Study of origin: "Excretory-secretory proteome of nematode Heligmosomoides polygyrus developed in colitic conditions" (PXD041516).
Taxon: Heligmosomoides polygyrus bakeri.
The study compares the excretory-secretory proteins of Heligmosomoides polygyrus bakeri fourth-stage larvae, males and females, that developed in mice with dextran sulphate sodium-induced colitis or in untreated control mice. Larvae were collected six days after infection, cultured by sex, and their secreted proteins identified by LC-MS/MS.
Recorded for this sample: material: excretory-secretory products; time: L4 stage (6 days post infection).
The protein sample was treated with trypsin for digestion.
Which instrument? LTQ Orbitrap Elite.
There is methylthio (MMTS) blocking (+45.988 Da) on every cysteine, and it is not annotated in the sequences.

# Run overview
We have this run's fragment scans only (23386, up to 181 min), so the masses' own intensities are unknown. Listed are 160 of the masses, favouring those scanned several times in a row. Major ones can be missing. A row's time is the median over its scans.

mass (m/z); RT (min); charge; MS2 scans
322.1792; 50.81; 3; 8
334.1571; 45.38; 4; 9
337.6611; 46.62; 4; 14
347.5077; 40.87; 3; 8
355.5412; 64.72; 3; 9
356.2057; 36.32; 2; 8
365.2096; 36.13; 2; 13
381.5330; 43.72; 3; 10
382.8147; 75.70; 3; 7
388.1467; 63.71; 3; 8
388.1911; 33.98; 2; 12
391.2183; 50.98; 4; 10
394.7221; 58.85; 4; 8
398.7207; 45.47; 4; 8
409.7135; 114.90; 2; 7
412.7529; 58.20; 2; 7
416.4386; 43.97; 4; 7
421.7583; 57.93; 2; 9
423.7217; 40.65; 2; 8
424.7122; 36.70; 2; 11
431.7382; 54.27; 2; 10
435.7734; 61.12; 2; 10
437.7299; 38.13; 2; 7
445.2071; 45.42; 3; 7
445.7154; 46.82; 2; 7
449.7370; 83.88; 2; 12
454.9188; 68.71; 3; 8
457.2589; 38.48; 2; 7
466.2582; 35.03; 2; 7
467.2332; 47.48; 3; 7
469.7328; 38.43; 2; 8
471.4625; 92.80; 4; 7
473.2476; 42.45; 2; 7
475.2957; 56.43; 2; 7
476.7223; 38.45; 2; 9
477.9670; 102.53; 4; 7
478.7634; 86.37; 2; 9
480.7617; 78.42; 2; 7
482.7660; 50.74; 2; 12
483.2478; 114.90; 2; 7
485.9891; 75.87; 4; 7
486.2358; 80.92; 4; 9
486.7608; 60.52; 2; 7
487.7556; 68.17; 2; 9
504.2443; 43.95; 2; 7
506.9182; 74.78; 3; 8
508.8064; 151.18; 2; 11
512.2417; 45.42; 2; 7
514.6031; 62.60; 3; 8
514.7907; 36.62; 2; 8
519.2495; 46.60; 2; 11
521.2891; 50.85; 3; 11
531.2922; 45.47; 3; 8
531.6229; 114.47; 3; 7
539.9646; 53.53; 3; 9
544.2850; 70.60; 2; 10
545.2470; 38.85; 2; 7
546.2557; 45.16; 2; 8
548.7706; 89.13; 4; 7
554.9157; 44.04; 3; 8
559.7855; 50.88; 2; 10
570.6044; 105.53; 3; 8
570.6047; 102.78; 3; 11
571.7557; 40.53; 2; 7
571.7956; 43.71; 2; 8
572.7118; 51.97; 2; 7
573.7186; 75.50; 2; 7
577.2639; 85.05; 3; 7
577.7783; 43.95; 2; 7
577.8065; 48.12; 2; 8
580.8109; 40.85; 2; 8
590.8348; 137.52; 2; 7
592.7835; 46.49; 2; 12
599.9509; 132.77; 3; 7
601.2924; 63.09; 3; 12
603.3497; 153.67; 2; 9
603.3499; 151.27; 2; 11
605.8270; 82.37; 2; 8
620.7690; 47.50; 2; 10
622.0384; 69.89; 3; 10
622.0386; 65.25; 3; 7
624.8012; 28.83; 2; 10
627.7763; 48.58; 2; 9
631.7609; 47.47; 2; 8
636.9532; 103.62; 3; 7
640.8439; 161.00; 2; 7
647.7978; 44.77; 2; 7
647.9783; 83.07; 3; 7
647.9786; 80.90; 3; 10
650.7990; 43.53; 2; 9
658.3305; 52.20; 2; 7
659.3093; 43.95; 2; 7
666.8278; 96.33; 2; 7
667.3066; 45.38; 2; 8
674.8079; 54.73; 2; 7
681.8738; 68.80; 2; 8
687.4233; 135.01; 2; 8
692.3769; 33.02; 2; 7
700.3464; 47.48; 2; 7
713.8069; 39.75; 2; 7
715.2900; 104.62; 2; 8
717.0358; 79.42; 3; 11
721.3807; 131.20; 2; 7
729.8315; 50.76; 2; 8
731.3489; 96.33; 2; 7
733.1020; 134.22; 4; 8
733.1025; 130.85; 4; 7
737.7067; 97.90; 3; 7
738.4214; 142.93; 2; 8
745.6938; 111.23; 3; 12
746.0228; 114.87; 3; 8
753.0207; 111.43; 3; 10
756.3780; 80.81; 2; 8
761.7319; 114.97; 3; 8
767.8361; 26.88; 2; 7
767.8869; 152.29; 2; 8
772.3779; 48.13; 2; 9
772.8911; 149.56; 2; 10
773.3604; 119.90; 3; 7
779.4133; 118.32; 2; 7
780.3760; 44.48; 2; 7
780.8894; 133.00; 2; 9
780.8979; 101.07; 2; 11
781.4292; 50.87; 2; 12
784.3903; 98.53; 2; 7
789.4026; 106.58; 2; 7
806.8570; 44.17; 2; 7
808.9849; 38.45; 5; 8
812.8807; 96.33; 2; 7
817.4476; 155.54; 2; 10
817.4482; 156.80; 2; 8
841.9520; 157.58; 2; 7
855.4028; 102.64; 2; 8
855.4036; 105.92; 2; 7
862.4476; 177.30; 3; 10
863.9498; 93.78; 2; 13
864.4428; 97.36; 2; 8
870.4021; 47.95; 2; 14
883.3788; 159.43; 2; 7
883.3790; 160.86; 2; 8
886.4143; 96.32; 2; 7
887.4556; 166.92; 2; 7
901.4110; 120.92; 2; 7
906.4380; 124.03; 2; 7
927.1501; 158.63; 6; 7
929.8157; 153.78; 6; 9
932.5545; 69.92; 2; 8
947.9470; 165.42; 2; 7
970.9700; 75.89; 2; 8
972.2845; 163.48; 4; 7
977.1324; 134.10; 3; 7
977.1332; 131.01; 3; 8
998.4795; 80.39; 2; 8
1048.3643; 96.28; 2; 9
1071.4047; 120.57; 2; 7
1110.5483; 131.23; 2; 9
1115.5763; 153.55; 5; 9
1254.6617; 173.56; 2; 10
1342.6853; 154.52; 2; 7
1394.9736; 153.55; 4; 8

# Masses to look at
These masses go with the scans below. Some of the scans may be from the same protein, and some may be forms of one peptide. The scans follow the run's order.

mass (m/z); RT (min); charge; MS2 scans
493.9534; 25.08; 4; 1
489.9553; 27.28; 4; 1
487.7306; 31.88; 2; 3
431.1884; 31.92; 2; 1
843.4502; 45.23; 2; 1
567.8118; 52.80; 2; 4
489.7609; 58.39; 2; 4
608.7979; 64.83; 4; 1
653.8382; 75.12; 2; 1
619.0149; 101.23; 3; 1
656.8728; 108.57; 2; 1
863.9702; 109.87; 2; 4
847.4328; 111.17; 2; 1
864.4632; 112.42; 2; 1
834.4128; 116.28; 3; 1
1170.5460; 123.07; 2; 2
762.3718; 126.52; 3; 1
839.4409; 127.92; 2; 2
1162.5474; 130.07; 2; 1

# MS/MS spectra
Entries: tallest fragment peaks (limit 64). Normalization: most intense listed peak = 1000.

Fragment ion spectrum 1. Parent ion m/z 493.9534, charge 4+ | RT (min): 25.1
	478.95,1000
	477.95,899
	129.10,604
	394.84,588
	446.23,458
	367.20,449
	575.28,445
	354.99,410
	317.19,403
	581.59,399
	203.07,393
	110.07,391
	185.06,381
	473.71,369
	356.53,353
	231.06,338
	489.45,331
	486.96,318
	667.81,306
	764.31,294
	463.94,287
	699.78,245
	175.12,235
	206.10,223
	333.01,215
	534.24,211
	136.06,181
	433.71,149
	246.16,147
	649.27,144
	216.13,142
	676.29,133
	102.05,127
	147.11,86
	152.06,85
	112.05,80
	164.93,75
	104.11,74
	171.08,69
Matches:
#1 DDSKETDDHM(+15.99)AHEEAAR (0.99)
Annotated peaks:
  102.05 Imm-E
  110.07 Imm-H
  175.12 y1
  203.07 a2
  216.13 internal-SK
  231.06 b2
  246.16 y2
  317.19 y3
  394.84 y10³⁺
  446.23 y4
  489.45 precursor-H2O⁴⁺
  534.24 y9²⁺
  575.28 y5
  581.59 y15³⁺
  649.27 y11²⁺
  676.29 b6
  699.78 y12²⁺
  764.31 y13²⁺

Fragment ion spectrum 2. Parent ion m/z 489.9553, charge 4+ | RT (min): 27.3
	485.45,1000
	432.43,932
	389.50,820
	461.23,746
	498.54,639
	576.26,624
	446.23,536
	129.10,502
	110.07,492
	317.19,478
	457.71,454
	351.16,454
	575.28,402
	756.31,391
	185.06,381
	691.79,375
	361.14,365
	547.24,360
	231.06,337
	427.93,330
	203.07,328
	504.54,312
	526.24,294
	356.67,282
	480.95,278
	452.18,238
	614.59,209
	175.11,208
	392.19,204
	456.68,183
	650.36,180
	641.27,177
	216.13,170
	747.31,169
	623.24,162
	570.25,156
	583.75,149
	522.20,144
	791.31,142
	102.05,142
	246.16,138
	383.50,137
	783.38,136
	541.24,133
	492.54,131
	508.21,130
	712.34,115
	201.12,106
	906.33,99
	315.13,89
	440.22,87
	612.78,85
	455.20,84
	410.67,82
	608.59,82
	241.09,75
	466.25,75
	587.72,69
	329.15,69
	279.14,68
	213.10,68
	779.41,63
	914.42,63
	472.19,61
Compared with scan 1, this peptide measures about 15.99 Da lighter. Recurring here: that scan's b2, y2, y3, y4 and y5. Moved by the same mass, divided by the ion's charge: scan 1's y9²⁺ to 526.24, y10³⁺ to 389.50, y11²⁺ to 641.27, y12²⁺ to 691.79, y13²⁺ to 756.31.
Matches:
#1 DDSKETDDHMAHEEAAR (0.99)
Annotated peaks:
  102.05 Imm-E
  110.07 Imm-H
  203.07 a2
  216.13 internal-SK
  231.06 b2
  246.16 y2
  279.14 y5-H2O²⁺
  317.19 y3
  351.16 y9³⁺
  356.67 y6²⁺
  389.50 y10³⁺
  392.19 y7²⁺
  446.23 y4
  457.71 y8²⁺
  485.45 precursor-H2O⁴⁺
  504.54 y13³⁺
  522.20 b9²⁺
  526.24 y9²⁺
  547.24 y14³⁺
  575.28 y5
  576.26 y15³⁺
  583.75 y10²⁺
  587.72 b10²⁺
  614.59 y16³⁺
  623.24 b11²⁺
  641.27 y11²⁺
  691.79 y12²⁺
  712.34 y6
  747.31 y13-H2O²⁺
  756.31 y13²⁺
  783.38 y7
  791.31 b7
  906.33 b8
  914.42 y8

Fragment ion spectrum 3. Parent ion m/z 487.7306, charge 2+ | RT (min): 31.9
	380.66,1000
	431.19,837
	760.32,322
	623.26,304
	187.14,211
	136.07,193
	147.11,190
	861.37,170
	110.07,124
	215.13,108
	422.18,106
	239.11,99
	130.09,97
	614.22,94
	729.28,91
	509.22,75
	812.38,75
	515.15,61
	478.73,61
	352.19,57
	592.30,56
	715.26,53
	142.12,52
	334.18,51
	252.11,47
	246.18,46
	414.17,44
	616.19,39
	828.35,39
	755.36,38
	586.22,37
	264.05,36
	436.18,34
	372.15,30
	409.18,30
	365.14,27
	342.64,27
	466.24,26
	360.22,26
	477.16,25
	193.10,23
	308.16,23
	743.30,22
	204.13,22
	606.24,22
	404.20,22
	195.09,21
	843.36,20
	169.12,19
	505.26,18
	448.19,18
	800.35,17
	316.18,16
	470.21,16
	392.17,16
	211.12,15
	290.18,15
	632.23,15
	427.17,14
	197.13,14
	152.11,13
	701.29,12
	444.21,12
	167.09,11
Matches:
#1 ITHNCNVK (0.99)
Annotated peaks:
  110.07 Imm-H
  130.09 y1-NH3
  147.11 y1
  187.14 a2
  197.13 b2-H2O
  211.12 internal-TH-CO
  239.11 internal-TH
  246.18 y2
  252.11 internal-HN
  264.05 internal-NC
  334.18 b3-H2O
  352.19 b3
  365.14 b6²⁺
  372.15 y6-NH3²⁺
  380.66 y6²⁺
  422.18 y7-H2O²⁺
  431.19 y7²⁺
  466.24 b4
  477.16 internal-NCNV
  478.73 precursor-H2O²⁺
  509.22 y4
  515.15 internal-HNCN
  606.24 y5-NH3
  623.26 y5
  701.29 a6
  729.28 b6
  743.30 y6-NH3
  760.32 y6
  800.35 a7
  828.35 b7
  843.36 y7-H2O
  861.37 y7
Another precursor seems to contribute: YGYSTAEGK [z=2] - y5 505.26, y6 592.30, y7 755.36, y8 812.38

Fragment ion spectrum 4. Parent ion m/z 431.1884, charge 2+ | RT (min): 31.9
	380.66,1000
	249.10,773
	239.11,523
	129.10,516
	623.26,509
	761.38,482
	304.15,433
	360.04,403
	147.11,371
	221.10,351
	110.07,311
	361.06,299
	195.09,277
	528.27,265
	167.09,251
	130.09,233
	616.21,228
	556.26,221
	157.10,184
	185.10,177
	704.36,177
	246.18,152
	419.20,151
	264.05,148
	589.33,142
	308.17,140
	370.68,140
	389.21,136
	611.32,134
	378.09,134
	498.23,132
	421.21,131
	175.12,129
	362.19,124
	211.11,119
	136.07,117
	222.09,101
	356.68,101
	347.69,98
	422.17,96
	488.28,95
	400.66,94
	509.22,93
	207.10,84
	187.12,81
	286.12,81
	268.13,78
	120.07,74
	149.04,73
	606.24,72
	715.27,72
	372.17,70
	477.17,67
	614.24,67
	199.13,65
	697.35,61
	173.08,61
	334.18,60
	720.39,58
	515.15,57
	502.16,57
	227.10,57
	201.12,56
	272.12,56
Compared with scan 3, this peptide measures about 113.08 Da lighter. The peaks in common include that scan's y1, y2, y4, y5 and y6²⁺. Moved by the same mass: scan 3's b3 to 239.11 (b2 here), b7 to 715.27 (b6 here).
Matches:
#1 THNCNVK (0.99)
Annotated peaks:
  110.07 Imm-H
  129.10 y1-H2O
  130.09 y1-NH3
  147.11 y1
  221.10 b2-H2O
  239.11 b2
  246.18 y2
  378.09 internal-NCN
  380.66 y6²⁺
  502.16 b4
  509.22 y4
  515.15 internal-HNCN
  606.24 y5-NH3
  623.26 y5
  715.27 b6

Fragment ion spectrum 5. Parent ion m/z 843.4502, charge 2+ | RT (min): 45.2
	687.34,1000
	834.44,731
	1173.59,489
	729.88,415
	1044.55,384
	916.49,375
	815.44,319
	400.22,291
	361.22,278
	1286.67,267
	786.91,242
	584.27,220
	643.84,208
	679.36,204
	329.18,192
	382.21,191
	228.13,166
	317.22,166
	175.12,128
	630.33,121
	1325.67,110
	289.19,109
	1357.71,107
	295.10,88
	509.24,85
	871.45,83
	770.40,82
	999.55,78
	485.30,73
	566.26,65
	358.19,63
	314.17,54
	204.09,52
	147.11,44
Matches:
#1 LNTALEQTKPNDSVR (0.90)
Annotated peaks:
  175.12 y1
  228.13 b2
  314.17 internal-ALE
  329.18 b3
  361.22 y3
  382.21 b4-H2O
  400.22 b4
  643.84 y11²⁺
  679.36 y12²⁺
  687.34 y6
  729.88 y13²⁺
  770.40 b7
  786.91 y14²⁺
  815.44 y7
  834.44 precursor-H2O²⁺
  871.45 b8
  916.49 y8
  999.55 b9
  1044.55 y9
  1173.59 y10
  1286.67 y11
  1325.67 b12
  1357.71 y12

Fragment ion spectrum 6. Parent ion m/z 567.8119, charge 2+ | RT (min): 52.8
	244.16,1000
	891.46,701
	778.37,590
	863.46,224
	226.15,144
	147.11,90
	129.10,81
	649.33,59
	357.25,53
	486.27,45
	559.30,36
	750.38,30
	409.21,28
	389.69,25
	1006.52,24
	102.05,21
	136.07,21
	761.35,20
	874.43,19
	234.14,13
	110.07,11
Matches:
#1 RISEYEIPK (0.99)
Annotated peaks:
  102.05 Imm-E
  129.10 y1-H2O
  136.07 Imm-Y
  147.11 y1
  226.15 y2-H2O
  244.16 y2
  357.25 y3
  389.69 b6²⁺
  486.27 b4
  559.30 precursor-NH3²⁺
  649.33 b5
  750.38 a6
  761.35 b6-NH3
  778.37 b6
  863.46 a7
  874.43 b7-NH3
  891.46 b7

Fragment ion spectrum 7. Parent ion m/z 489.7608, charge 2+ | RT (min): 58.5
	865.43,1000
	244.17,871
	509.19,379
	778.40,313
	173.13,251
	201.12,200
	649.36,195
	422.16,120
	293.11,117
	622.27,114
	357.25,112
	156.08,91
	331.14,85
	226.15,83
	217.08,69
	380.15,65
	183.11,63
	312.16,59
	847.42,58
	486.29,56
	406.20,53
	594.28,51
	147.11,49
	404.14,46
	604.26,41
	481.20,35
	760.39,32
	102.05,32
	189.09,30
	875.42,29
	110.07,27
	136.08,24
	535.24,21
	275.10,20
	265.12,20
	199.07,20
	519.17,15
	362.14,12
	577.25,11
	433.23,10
Against scan 6, the neutral mass is about 156.10 Da lighter. The peaks in common include scan 6's y1, y2 and y3. Moved by the same mass: scan 6's b6 to 622.27 (b5 here).
Matches:
#1 ISEYEIPK (0.99)
Annotated peaks:
  102.05 Imm-E
  136.08 Imm-Y
  147.11 y1
  173.13 a2
  183.11 b2-H2O
  189.09 internal-SE-CO
  199.07 internal-SE-H2O
  201.12 b2
  217.08 internal-SE
  244.17 y2
  265.12 internal-EY-CO
  275.10 internal-EY-H2O
  293.11 internal-EY
  312.16 b3-H2O
  357.25 y3
  362.14 internal-SEY-H2O
  380.15 internal-SEY
  404.14 internal-EYE-H2O
  406.20 internal-YEI
  422.16 internal-EYE
  486.29 y4
  509.19 internal-SEYE
  535.24 internal-EYEI
  594.28 a5
  604.26 b5-H2O
  622.27 b5
  649.36 y5
  760.39 y6-H2O
  778.40 y6
  847.42 y7-H2O
  865.43 y7

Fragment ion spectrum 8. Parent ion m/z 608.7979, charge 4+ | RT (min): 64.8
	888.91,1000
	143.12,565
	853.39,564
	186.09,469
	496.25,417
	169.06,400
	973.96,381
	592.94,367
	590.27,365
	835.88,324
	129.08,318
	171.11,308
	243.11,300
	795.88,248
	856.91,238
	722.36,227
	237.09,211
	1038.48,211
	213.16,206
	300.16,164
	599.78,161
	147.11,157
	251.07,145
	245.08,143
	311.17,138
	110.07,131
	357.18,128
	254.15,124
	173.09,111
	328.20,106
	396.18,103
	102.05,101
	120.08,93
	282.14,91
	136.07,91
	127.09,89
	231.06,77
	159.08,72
Matches: no peptide assigned

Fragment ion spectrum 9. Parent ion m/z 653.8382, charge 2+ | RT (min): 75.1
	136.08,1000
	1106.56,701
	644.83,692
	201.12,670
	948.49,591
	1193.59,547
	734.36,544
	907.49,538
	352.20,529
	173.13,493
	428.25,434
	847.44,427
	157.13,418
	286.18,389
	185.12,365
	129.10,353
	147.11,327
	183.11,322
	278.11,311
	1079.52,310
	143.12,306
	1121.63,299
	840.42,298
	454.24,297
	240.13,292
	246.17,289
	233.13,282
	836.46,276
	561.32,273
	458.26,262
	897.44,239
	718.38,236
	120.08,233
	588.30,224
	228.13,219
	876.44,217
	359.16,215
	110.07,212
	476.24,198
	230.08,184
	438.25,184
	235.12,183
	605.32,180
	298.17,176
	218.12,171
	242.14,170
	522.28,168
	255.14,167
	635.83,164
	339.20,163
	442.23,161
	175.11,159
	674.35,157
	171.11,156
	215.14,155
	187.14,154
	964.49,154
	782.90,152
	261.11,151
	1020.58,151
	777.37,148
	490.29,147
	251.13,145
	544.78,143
Matches:
#1 LSGTTIEDTIEK (0.99)
Annotated peaks:
  147.11 y1
  173.13 a2
  183.11 b2-H2O
  201.12 b2
  442.23 b5-H2O
  490.29 y4
  544.78 y10-H2O²⁺
  605.32 y5
  734.36 y6
  847.44 y7
  948.49 y8
  1106.56 y10
  1193.59 y11

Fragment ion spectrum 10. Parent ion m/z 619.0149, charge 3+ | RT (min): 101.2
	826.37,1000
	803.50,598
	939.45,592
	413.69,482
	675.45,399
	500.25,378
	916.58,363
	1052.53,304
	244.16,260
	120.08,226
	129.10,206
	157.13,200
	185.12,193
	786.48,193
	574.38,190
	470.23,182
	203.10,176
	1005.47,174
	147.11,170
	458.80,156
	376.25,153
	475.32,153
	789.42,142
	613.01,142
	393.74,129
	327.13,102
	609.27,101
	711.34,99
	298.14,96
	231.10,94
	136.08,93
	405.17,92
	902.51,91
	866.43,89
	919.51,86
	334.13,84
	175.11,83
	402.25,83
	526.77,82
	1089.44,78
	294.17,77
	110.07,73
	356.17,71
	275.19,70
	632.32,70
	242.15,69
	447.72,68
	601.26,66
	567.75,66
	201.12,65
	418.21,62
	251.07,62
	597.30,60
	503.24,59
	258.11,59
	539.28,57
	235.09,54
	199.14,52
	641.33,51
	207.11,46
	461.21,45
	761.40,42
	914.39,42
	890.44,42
Matches:
#1 DRLDPNDLLQTVVTKK (0.99)
Annotated peaks:
  147.11 y1
  199.14 internal-VV
  242.15 internal-LQ
  327.13 internal-DPN
  356.17 b6²⁺
  376.25 y3
  393.74 y7-NH3²⁺
  402.25 y7²⁺
  405.17 b7-NH3²⁺
  413.69 b7²⁺
  458.80 y8²⁺
  470.23 b8²⁺
  475.32 y4
  500.25 b4
  526.77 b9²⁺
  597.30 b5
  613.01 precursor-H2O³⁺
  632.32 b11-H2O²⁺
  641.33 b11²⁺
  675.45 y6
  711.34 b6
  786.48 y7-NH3
  803.50 y7
  826.37 b7
  916.58 y8
  939.45 b8
  1052.53 b9

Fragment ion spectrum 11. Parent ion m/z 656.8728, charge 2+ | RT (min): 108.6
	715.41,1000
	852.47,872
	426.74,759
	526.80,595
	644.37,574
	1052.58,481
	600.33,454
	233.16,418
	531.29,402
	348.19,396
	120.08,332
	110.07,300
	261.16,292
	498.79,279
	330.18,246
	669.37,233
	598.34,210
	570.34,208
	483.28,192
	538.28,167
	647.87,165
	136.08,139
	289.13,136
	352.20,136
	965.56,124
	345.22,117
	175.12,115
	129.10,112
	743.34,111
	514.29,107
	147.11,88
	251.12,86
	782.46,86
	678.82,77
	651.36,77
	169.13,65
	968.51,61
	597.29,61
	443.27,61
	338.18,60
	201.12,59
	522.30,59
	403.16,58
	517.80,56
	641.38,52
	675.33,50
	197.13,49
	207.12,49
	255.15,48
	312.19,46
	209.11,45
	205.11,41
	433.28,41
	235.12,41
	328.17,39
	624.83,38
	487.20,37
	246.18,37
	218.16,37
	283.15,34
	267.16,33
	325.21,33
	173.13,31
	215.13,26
Matches:
#1 LFSLHALGELGR (0.99)
Annotated peaks:
  110.07 Imm-H
  120.08 Imm-F
  175.12 y1
  201.12 internal-SL
  261.16 b2
  330.18 b3-H2O
  338.18 internal-SLH
  345.22 y3
  348.19 b3
  426.74 y8²⁺
  443.27 b4-H2O
  483.28 y9²⁺
  517.80 y10-H2O²⁺
  526.80 y10²⁺
  531.29 y5
  570.34 a5
  598.34 b5
  600.33 y11²⁺
  641.38 a6
  644.37 y6
  647.87 precursor-H2O²⁺
  651.36 b6-H2O
  669.37 b6
  715.41 y7
  782.46 b7
  852.47 y8
  965.56 y9
  968.51 b9
  1052.58 y10

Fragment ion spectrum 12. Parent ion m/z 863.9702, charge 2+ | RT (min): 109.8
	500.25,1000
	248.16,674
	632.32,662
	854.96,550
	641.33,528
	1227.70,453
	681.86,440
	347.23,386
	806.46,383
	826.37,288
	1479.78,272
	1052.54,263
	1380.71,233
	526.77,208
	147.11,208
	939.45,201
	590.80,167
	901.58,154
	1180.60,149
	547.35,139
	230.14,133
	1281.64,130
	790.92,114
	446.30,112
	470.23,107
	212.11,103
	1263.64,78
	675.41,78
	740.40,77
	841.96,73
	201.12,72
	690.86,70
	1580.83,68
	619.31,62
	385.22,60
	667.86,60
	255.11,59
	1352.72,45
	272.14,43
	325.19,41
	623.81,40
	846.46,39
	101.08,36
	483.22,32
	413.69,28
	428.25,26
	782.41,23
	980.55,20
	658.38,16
Compared with scan 10, the neutral mass is about 128.10 Da lighter. Shared peaks include that scan's b7, b7²⁺, b8, b8²⁺, b9, b9²⁺, b11²⁺ and y1. Moved by the same mass: scan 10's y3 to 248.16 (y2 here), y4 to 347.23 (y3 here), y6 to 547.35 (y5 here), y7 to 675.41 (y6 here).
Matches:
#1 DRLDPNDLLQTVVTK (0.99)
Annotated peaks:
  147.11 y1
  201.12 internal-TV
  248.16 y2
  255.11 b2-NH3
  272.14 b2
  347.23 y3
  385.22 b3
  413.69 b7²⁺
  428.25 internal-QTVV
  446.30 y4
  470.23 b8²⁺
  483.22 b4-NH3
  500.25 b4
  526.77 b9²⁺
  547.35 y5
  590.80 b10²⁺
  632.32 b11-H2O²⁺
  641.33 b11²⁺
  658.38 y6-NH3
  675.41 y6
  681.86 b12-H2O²⁺
  690.86 b12²⁺
  740.40 b13²⁺
  782.41 b14-NH3²⁺
  790.92 b14²⁺
  806.46 y14²⁺
  826.37 b7
  854.96 precursor-H2O²⁺
  901.58 y8
  939.45 b8
  1052.54 b9
  1180.60 b10
  1227.70 y11
  1263.64 b11-H2O
  1281.64 b11
  1352.72 a12
  1380.71 b12
  1479.78 b13
  1580.83 b14

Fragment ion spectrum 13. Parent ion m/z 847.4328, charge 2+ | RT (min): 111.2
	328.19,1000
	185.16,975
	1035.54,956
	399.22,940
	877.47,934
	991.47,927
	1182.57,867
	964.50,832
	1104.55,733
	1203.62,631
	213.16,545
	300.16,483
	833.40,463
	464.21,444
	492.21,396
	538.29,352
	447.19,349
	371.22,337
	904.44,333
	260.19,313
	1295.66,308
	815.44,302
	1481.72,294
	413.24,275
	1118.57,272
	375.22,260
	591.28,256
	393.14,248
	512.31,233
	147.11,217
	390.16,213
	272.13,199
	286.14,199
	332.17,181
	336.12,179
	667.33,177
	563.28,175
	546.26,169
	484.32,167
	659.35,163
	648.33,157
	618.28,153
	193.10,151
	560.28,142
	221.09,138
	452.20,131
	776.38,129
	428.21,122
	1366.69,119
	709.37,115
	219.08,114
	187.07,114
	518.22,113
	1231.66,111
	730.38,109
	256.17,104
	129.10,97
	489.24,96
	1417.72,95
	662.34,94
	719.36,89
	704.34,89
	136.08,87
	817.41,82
Matches:
#1 LVDALM(+15.99)ASPLEYDLK (0.90)
Annotated peaks:
  129.10 y1-H2O
  136.08 Imm-Y
  147.11 y1
  185.16 a2
  187.07 internal-DA
  213.16 b2
  219.08 internal-M(+15.99)A
  260.19 y2
  286.14 internal-VDA
  300.16 internal-DAL
  328.19 b3
  375.22 y3
  399.22 b4
  447.19 internal-DALM(+15.99)
  512.31 b5
  538.29 y4
  618.28 internal-PLEYD
  648.33 y11²⁺
  659.35 b6
  667.33 y5
  730.38 b7
  815.44 precursor-CH4SO²⁺
  817.41 b8
  877.47 y7
  964.50 y8
  1035.54 y9
  1118.57 y10-CH4SO
  1182.57 y10
  1231.66 y11-CH4SO
  1295.66 y11
  1366.69 y12
  1417.72 y13-CH4SO
  1481.72 y13

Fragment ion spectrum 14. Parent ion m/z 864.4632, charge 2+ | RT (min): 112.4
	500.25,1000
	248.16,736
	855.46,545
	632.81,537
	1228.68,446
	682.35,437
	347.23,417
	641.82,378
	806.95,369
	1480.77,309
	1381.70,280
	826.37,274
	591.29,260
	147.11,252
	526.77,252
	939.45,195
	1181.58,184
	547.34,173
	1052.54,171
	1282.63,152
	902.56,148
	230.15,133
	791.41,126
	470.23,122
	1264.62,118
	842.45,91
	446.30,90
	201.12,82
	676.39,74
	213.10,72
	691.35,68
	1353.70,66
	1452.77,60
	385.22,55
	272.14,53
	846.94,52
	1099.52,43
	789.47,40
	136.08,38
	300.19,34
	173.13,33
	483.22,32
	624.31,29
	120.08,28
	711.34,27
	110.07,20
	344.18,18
Relative to scan 12, the neutral mass is about 0.99 Da heavier. Shared peaks include scan 12's b8²⁺, b9, b9²⁺, y1, y2, y3, y4 and y5. Moved by the same mass, divided by the ion's charge: that scan's b10 to 1181.58, b10²⁺ to 591.29, b11 to 1282.63, b11²⁺ to 641.82, b12 to 1381.70.
Matches:
#1 DRLDPNDLLQ(+0.98)TVVTK (0.99)
Annotated peaks:
  147.11 y1
  173.13 internal-TV-CO
  201.12 internal-TV
  230.15 y2-H2O
  248.16 y2
  344.18 internal-LQ(+0.98)T
  347.23 y3
  385.22 b3
  446.30 y4
  470.23 b8²⁺
  483.22 b4-NH3
  500.25 b4
  526.77 b9²⁺
  547.34 y5
  591.29 b10²⁺
  632.81 b11-H2O²⁺
  641.82 b11²⁺
  676.39 y6
  682.35 b12-H2O²⁺
  691.35 b12²⁺
  711.34 b6
  789.47 y7
  791.41 b14²⁺
  806.95 y14²⁺
  826.37 b7
  855.46 precursor-H2O²⁺
  902.56 y8
  939.45 b8
  1052.54 b9
  1181.58 b10
  1228.68 y11
  1264.62 b11-H2O
  1282.63 b11
  1353.70 a12
  1381.70 b12
  1452.77 a13
  1480.77 b13

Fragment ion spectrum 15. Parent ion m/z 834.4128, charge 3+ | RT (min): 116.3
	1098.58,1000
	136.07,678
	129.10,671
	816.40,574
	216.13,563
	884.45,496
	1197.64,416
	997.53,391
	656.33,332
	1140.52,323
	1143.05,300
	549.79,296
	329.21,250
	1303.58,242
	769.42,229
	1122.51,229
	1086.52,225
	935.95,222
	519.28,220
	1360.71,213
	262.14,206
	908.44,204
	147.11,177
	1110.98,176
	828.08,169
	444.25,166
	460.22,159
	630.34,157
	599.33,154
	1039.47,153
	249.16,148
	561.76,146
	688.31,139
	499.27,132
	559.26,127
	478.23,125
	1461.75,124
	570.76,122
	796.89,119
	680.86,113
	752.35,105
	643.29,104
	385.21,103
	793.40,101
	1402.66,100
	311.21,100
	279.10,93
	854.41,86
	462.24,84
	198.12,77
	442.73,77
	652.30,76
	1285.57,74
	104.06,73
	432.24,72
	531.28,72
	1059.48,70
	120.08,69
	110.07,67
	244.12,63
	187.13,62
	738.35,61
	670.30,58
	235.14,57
Matches:
#1 SKIDSVYDMTYVTLDIHSAVDK selected as M+1 (0.99)
Annotated peaks:
  110.07 Imm-H
  129.10 y1-H2O
  136.07 Imm-Y
  147.11 y1
  198.12 b2-H2O
  216.13 b2
  262.14 y2
  279.10 internal-YD
  311.21 b3-H2O
  329.21 b3
  385.21 y7²⁺
  432.24 y4
  442.73 y8²⁺
  444.25 b4
  499.27 y9²⁺
  519.28 y5
  531.28 b5
  549.79 y10²⁺
  561.76 b10-H2O²⁺
  570.76 b10²⁺
  599.33 y11²⁺
  630.34 b6
  643.29 b11-H2O²⁺
  652.30 b11²⁺
  656.33 y6
  680.86 y12²⁺
  752.35 b13²⁺
  769.42 y7
  793.40 b7
  828.08 precursor-H2O³⁺
  854.41 y15²⁺
  884.45 y8
  908.44 b8
  935.95 y16²⁺
  997.53 y9
  1039.47 b9
  1086.52 y19²⁺
  1098.58 y10
  1122.51 b10-H2O
  1140.52 b10
  1143.05 y20²⁺
  1197.64 y11
  1285.57 b11-H2O
  1303.58 b11
  1360.71 y12
  1402.66 b12
  1461.75 y13

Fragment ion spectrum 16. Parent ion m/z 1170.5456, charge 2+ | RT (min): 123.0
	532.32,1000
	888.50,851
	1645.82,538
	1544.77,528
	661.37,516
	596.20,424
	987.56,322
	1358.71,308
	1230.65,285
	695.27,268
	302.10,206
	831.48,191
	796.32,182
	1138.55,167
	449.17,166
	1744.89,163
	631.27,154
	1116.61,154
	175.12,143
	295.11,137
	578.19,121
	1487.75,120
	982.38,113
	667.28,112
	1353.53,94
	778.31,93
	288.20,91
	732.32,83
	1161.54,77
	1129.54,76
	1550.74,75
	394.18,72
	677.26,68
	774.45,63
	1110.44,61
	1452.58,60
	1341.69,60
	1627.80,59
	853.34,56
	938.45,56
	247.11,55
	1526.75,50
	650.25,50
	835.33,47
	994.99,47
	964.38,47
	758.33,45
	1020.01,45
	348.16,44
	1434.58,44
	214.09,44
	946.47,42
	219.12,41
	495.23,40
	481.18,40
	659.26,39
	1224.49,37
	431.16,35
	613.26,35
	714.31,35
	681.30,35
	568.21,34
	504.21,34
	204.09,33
Matches:
#1 DGEFM(+15.99)VTGEQNEVGGIEPFLR (0.99)
Annotated peaks:
  175.12 y1
  219.12 internal-M(+15.99)V-CO
  247.11 internal-M(+15.99)V
  295.11 internal-FM(+15.99)
  302.10 b3
  348.16 internal-M(+15.99)VT
  394.18 internal-FM(+15.99)V
  431.16 b4-H2O
  449.17 b4
  481.18 internal-GEFM(+15.99)
  495.23 internal-FM(+15.99)VT
  568.21 a5
  578.19 b5-H2O
  596.20 b5
  631.27 b6-CH4SO
  661.37 y5
  667.28 a6
  677.26 b6-H2O
  695.27 b6
  732.32 b7-CH4SO
  774.45 y6
  778.31 b7-H2O
  796.32 b7
  831.48 y7
  835.33 b8-H2O
  853.34 b8
  888.50 y8
  946.47 y17²⁺
  964.38 b9-H2O
  982.38 b9
  987.56 y9
  1020.01 y18²⁺
  1110.44 b10
  1116.61 y10
  1138.55 precursor-CH4SO²⁺
  1161.54 precursor-H2O²⁺
  1224.49 b11
  1230.65 y11
  1341.69 y12-NH3
  1353.53 b12
  1358.71 y12
  1434.58 b13-H2O
  1452.58 b13
  1487.75 y13
  1526.75 y14-H2O
  1544.77 y14
  1627.80 y15-H2O
  1645.82 y15
  1744.89 y16

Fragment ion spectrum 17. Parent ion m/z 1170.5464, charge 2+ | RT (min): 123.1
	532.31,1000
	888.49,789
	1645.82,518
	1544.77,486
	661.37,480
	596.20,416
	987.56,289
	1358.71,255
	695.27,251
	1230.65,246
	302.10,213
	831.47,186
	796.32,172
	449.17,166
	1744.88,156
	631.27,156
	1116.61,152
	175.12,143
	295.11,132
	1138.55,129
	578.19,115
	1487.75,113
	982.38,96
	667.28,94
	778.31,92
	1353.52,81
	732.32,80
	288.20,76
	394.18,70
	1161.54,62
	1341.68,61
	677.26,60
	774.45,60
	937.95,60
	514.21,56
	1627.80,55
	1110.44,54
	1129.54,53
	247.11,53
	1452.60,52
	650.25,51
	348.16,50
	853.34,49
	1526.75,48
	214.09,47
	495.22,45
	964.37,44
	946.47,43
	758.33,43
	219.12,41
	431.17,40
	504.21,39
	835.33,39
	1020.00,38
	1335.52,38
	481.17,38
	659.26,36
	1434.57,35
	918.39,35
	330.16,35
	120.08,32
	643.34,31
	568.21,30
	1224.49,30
Same precursor as scan 16 and at about the same time. Recurring here: scan 16's y11, y12, y13, y14, y15, y16, y17²⁺ and y18²⁺.
Matches:
#1 DGEFM(+15.99)VTGEQNEVGGIEPFLR (0.99)
Annotated peaks:
  120.08 Imm-F
  175.12 y1
  219.12 internal-M(+15.99)V-CO
  247.11 internal-M(+15.99)V
  288.20 y2
  295.11 internal-FM(+15.99)
  302.10 b3
  348.16 internal-M(+15.99)VT
  394.18 internal-FM(+15.99)V
  449.17 b4
  481.17 internal-GEFM(+15.99)
  568.21 a5
  578.19 b5-H2O
  596.20 b5
  631.27 b6-CH4SO
  661.37 y5
  667.28 a6
  677.26 b6-H2O
  695.27 b6
  732.32 b7-CH4SO
  774.45 y6
  778.31 b7-H2O
  796.32 b7
  831.47 y7
  835.33 b8-H2O
  853.34 b8
  888.49 y8
  918.39 b9-CH4SO
  937.95 y17-NH3²⁺
  946.47 y17²⁺
  964.37 b9-H2O
  982.38 b9
  987.56 y9
  1020.00 y18²⁺
  1110.44 b10
  1116.61 y10
  1138.55 precursor-CH4SO²⁺
  1161.54 precursor-H2O²⁺
  1224.49 b11
  1230.65 y11
  1335.52 b12-H2O
  1341.68 y12-NH3
  1353.52 b12
  1358.71 y12
  1452.60 b13
  1487.75 y13
  1526.75 y14-H2O
  1544.77 y14
  1627.80 y15-H2O
  1645.82 y15
  1744.88 y16

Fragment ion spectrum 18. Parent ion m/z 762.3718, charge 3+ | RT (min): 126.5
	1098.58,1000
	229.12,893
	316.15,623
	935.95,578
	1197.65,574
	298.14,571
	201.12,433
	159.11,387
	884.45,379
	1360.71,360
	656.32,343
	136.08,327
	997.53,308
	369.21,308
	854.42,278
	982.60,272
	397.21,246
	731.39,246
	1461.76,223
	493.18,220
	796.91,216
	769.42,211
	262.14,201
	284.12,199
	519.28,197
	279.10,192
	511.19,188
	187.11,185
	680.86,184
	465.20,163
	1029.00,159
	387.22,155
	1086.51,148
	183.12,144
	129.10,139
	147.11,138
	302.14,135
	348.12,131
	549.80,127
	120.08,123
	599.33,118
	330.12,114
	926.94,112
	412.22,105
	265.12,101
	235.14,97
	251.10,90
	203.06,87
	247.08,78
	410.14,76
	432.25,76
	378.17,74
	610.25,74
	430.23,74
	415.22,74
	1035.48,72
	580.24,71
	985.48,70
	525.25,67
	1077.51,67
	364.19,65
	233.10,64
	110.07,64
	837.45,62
Matches:
#1 IDSVYDMTYVTLDIHSAVDK (0.99)
Annotated peaks:
  110.07 Imm-H
  136.08 Imm-Y
  147.11 y1
  201.12 a2
  229.12 b2
  233.10 internal-MT
  262.14 y2
  265.12 internal-TY
  279.10 internal-YD
  284.12 internal-DSV-H2O
  298.14 b3-H2O
  302.14 internal-DSV
  316.15 b3
  348.12 internal-DMT
  364.19 internal-TYV
  378.17 internal-VYD
  387.22 a4
  397.21 b4-H2O
  410.14 internal-YDM
  415.22 b4
  432.25 y4
  465.20 internal-DSVY
  511.19 internal-YDMT
  519.28 y5
  549.80 y10²⁺
  599.33 y11²⁺
  680.86 y12²⁺
  731.39 y13²⁺
  769.42 y7
  796.91 y14²⁺
  854.42 y15²⁺
  884.45 y8
  926.94 y16-H2O²⁺
  935.95 y16²⁺
  985.48 y17²⁺
  997.53 y9
  1029.00 y18²⁺
  1077.51 y19-H2O²⁺
  1086.51 y19²⁺
  1098.58 y10
  1197.65 y11
  1360.71 y12
  1461.76 y13

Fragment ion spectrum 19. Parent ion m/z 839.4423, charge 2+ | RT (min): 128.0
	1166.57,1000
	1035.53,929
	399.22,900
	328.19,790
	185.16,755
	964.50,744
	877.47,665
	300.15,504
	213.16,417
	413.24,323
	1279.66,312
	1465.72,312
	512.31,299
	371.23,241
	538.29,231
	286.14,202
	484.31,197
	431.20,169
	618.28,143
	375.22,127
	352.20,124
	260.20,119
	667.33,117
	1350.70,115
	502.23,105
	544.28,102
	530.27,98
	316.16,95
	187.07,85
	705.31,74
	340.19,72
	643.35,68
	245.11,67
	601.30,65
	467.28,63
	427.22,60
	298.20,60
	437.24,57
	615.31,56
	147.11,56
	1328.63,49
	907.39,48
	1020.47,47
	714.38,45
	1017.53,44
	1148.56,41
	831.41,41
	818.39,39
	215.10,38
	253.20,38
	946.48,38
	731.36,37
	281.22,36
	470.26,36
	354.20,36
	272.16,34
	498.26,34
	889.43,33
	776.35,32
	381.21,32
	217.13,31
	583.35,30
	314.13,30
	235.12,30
Relative to scan 13, the neutral mass is about 15.98 Da lighter. Shared peaks include scan 13's y1, y2, y3, y4, y5, y7, y8 and y9. Shifted by that mass: that scan's b6 to 643.35, b7 to 714.38, y10 to 1166.57, y11 to 1279.66, y12 to 1350.70.
Matches:
#1 LVDALMASPLEYDLK (0.99)
Annotated peaks:
  147.11 y1
  185.16 a2
  187.07 internal-DA
  213.16 b2
  215.10 internal-VD
  260.20 y2
  286.14 internal-VDA
  300.15 internal-DAL
  328.19 b3
  340.19 internal-PLE
  371.23 a4
  375.22 y3
  381.21 b4-H2O
  399.22 b4
  427.22 internal-SPLE
  431.20 internal-DALM
  484.31 a5
  512.31 b5
  538.29 y4
  618.28 internal-PLEYD
  643.35 b6
  667.33 y5
  714.38 b7
  731.36 internal-PLEYDL
  877.47 y7
  946.48 y8-H2O
  964.50 y8
  1017.53 y9-H2O
  1035.53 y9
  1148.56 y10-H2O
  1166.57 y10
  1279.66 y11
  1350.70 y12
  1465.72 y13

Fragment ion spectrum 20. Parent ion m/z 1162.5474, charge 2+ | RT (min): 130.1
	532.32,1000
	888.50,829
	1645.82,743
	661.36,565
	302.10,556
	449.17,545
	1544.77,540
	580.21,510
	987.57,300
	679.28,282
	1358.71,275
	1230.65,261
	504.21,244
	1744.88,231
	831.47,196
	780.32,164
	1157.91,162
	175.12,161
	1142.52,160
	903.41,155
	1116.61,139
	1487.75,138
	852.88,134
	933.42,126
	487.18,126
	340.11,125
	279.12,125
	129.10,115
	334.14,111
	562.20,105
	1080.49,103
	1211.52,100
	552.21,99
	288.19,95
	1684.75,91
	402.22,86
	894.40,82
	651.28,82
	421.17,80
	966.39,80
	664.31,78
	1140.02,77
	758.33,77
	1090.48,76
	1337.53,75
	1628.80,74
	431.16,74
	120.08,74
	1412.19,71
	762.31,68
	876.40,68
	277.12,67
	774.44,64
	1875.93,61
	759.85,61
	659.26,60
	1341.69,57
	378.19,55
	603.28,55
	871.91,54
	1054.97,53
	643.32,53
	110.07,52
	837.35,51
Against scan 16, this peptide measures about 16.00 Da lighter. Recurring here: scan 16's y9, y10, y11, y12, y13, y14, y15 and y16. Moved by the same mass: scan 16's b5 to 580.21, b6 to 679.28, b7 to 780.32, b8 to 837.35, b9 to 966.39.
Matches:
#1 DGEFMVTGEQNEVGGIEPFLR (0.99)
Annotated peaks:
  120.08 Imm-F
  175.12 y1
  277.12 internal-EF
  279.12 internal-FM
  302.10 b3
  334.14 internal-GEF
  378.19 internal-FMV
  421.17 a4
  431.16 b4-H2O
  449.17 b4
  532.32 y4
  552.21 a5
  562.20 b5-H2O
  580.21 b5
  651.28 a6
  679.28 b6
  762.31 b7-H2O
  780.32 b7
  831.47 y7
  837.35 b8
  888.50 y8
  966.39 b9
  987.57 y9
  1116.61 y10
  1230.65 y11
  1337.53 b12
  1341.69 y12-NH3
  1358.71 y12
  1487.75 y13
  1544.77 y14
  1628.80 y15-NH3
  1645.82 y15
  1744.88 y16
  1875.93 y17

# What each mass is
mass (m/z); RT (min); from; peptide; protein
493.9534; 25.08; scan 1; DDSKETDDHM(+15.99)AHEEAAR; Annexin (A0A3P8E4E5)
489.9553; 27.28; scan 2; DDSKETDDHMAHEEAAR; Annexin (A0A3P8E4E5)
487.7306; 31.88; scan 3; ITHNCNVK; ttr-1
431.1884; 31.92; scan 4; THNCNVK; ttr-1
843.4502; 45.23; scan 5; LNTALEQTKPNDSVR; TIP120 domain-containing protein (A0A3P8AFG4)
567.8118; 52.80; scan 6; RISEYEIPK; ttr-1
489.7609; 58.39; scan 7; ISEYEIPK; ttr-1
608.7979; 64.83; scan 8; unknown; -
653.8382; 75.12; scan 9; LSGTTIEDTIEK; Annexin (A0A3P8E4E5)
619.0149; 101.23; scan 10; DRLDPNDLLQTVVTKK; ttr-1
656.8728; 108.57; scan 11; LFSLHALGELGR; TIP120 domain-containing protein (A0A3P8AFG4)
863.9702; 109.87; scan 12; DRLDPNDLLQTVVTK; ttr-1
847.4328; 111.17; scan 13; LVDALM(+15.99)ASPLEYDLK; Annexin (A0A3P8E4E5)
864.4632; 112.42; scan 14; DRLDPNDLLQ(+0.98)TVVTK; ttr-1
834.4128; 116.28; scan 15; SKIDSVYDMTYVTLDIHSAVDK selected as M+1; ttr-1
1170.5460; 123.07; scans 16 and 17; DGEFM(+15.99)VTGEQNEVGGIEPFLR; ttr-1
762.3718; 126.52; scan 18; IDSVYDMTYVTLDIHSAVDK; ttr-1
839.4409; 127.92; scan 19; LVDALMASPLEYDLK; Annexin (A0A3P8E4E5)
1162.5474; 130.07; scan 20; DGEFMVTGEQNEVGGIEPFLR; ttr-1

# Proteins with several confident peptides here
- Scans 1, 2, 9, 13 and 19: 3 peptides of Annexin (HPBE_LOCUS16847, A0A3P8E4E5). These scans cover residues 28-42, 110-126 and 166-177 of its 256 residues.
- Scans 3, 4, 6, 7, 10, 12, 14, 15, 16, 17, 18 and 20: 9 peptides of Transthyretin-related-1 (ttr-1, G3C8V9). These scans cover residues 46-90 and 96-126 of its 129 residues.
- Scans 5 and 11: 2 peptides of TIP120 domain-containing protein (HPBE_LOCUS17621, A0A3P8AFG4). These scans cover residues 139-153 and 854-865 of its 1241 residues.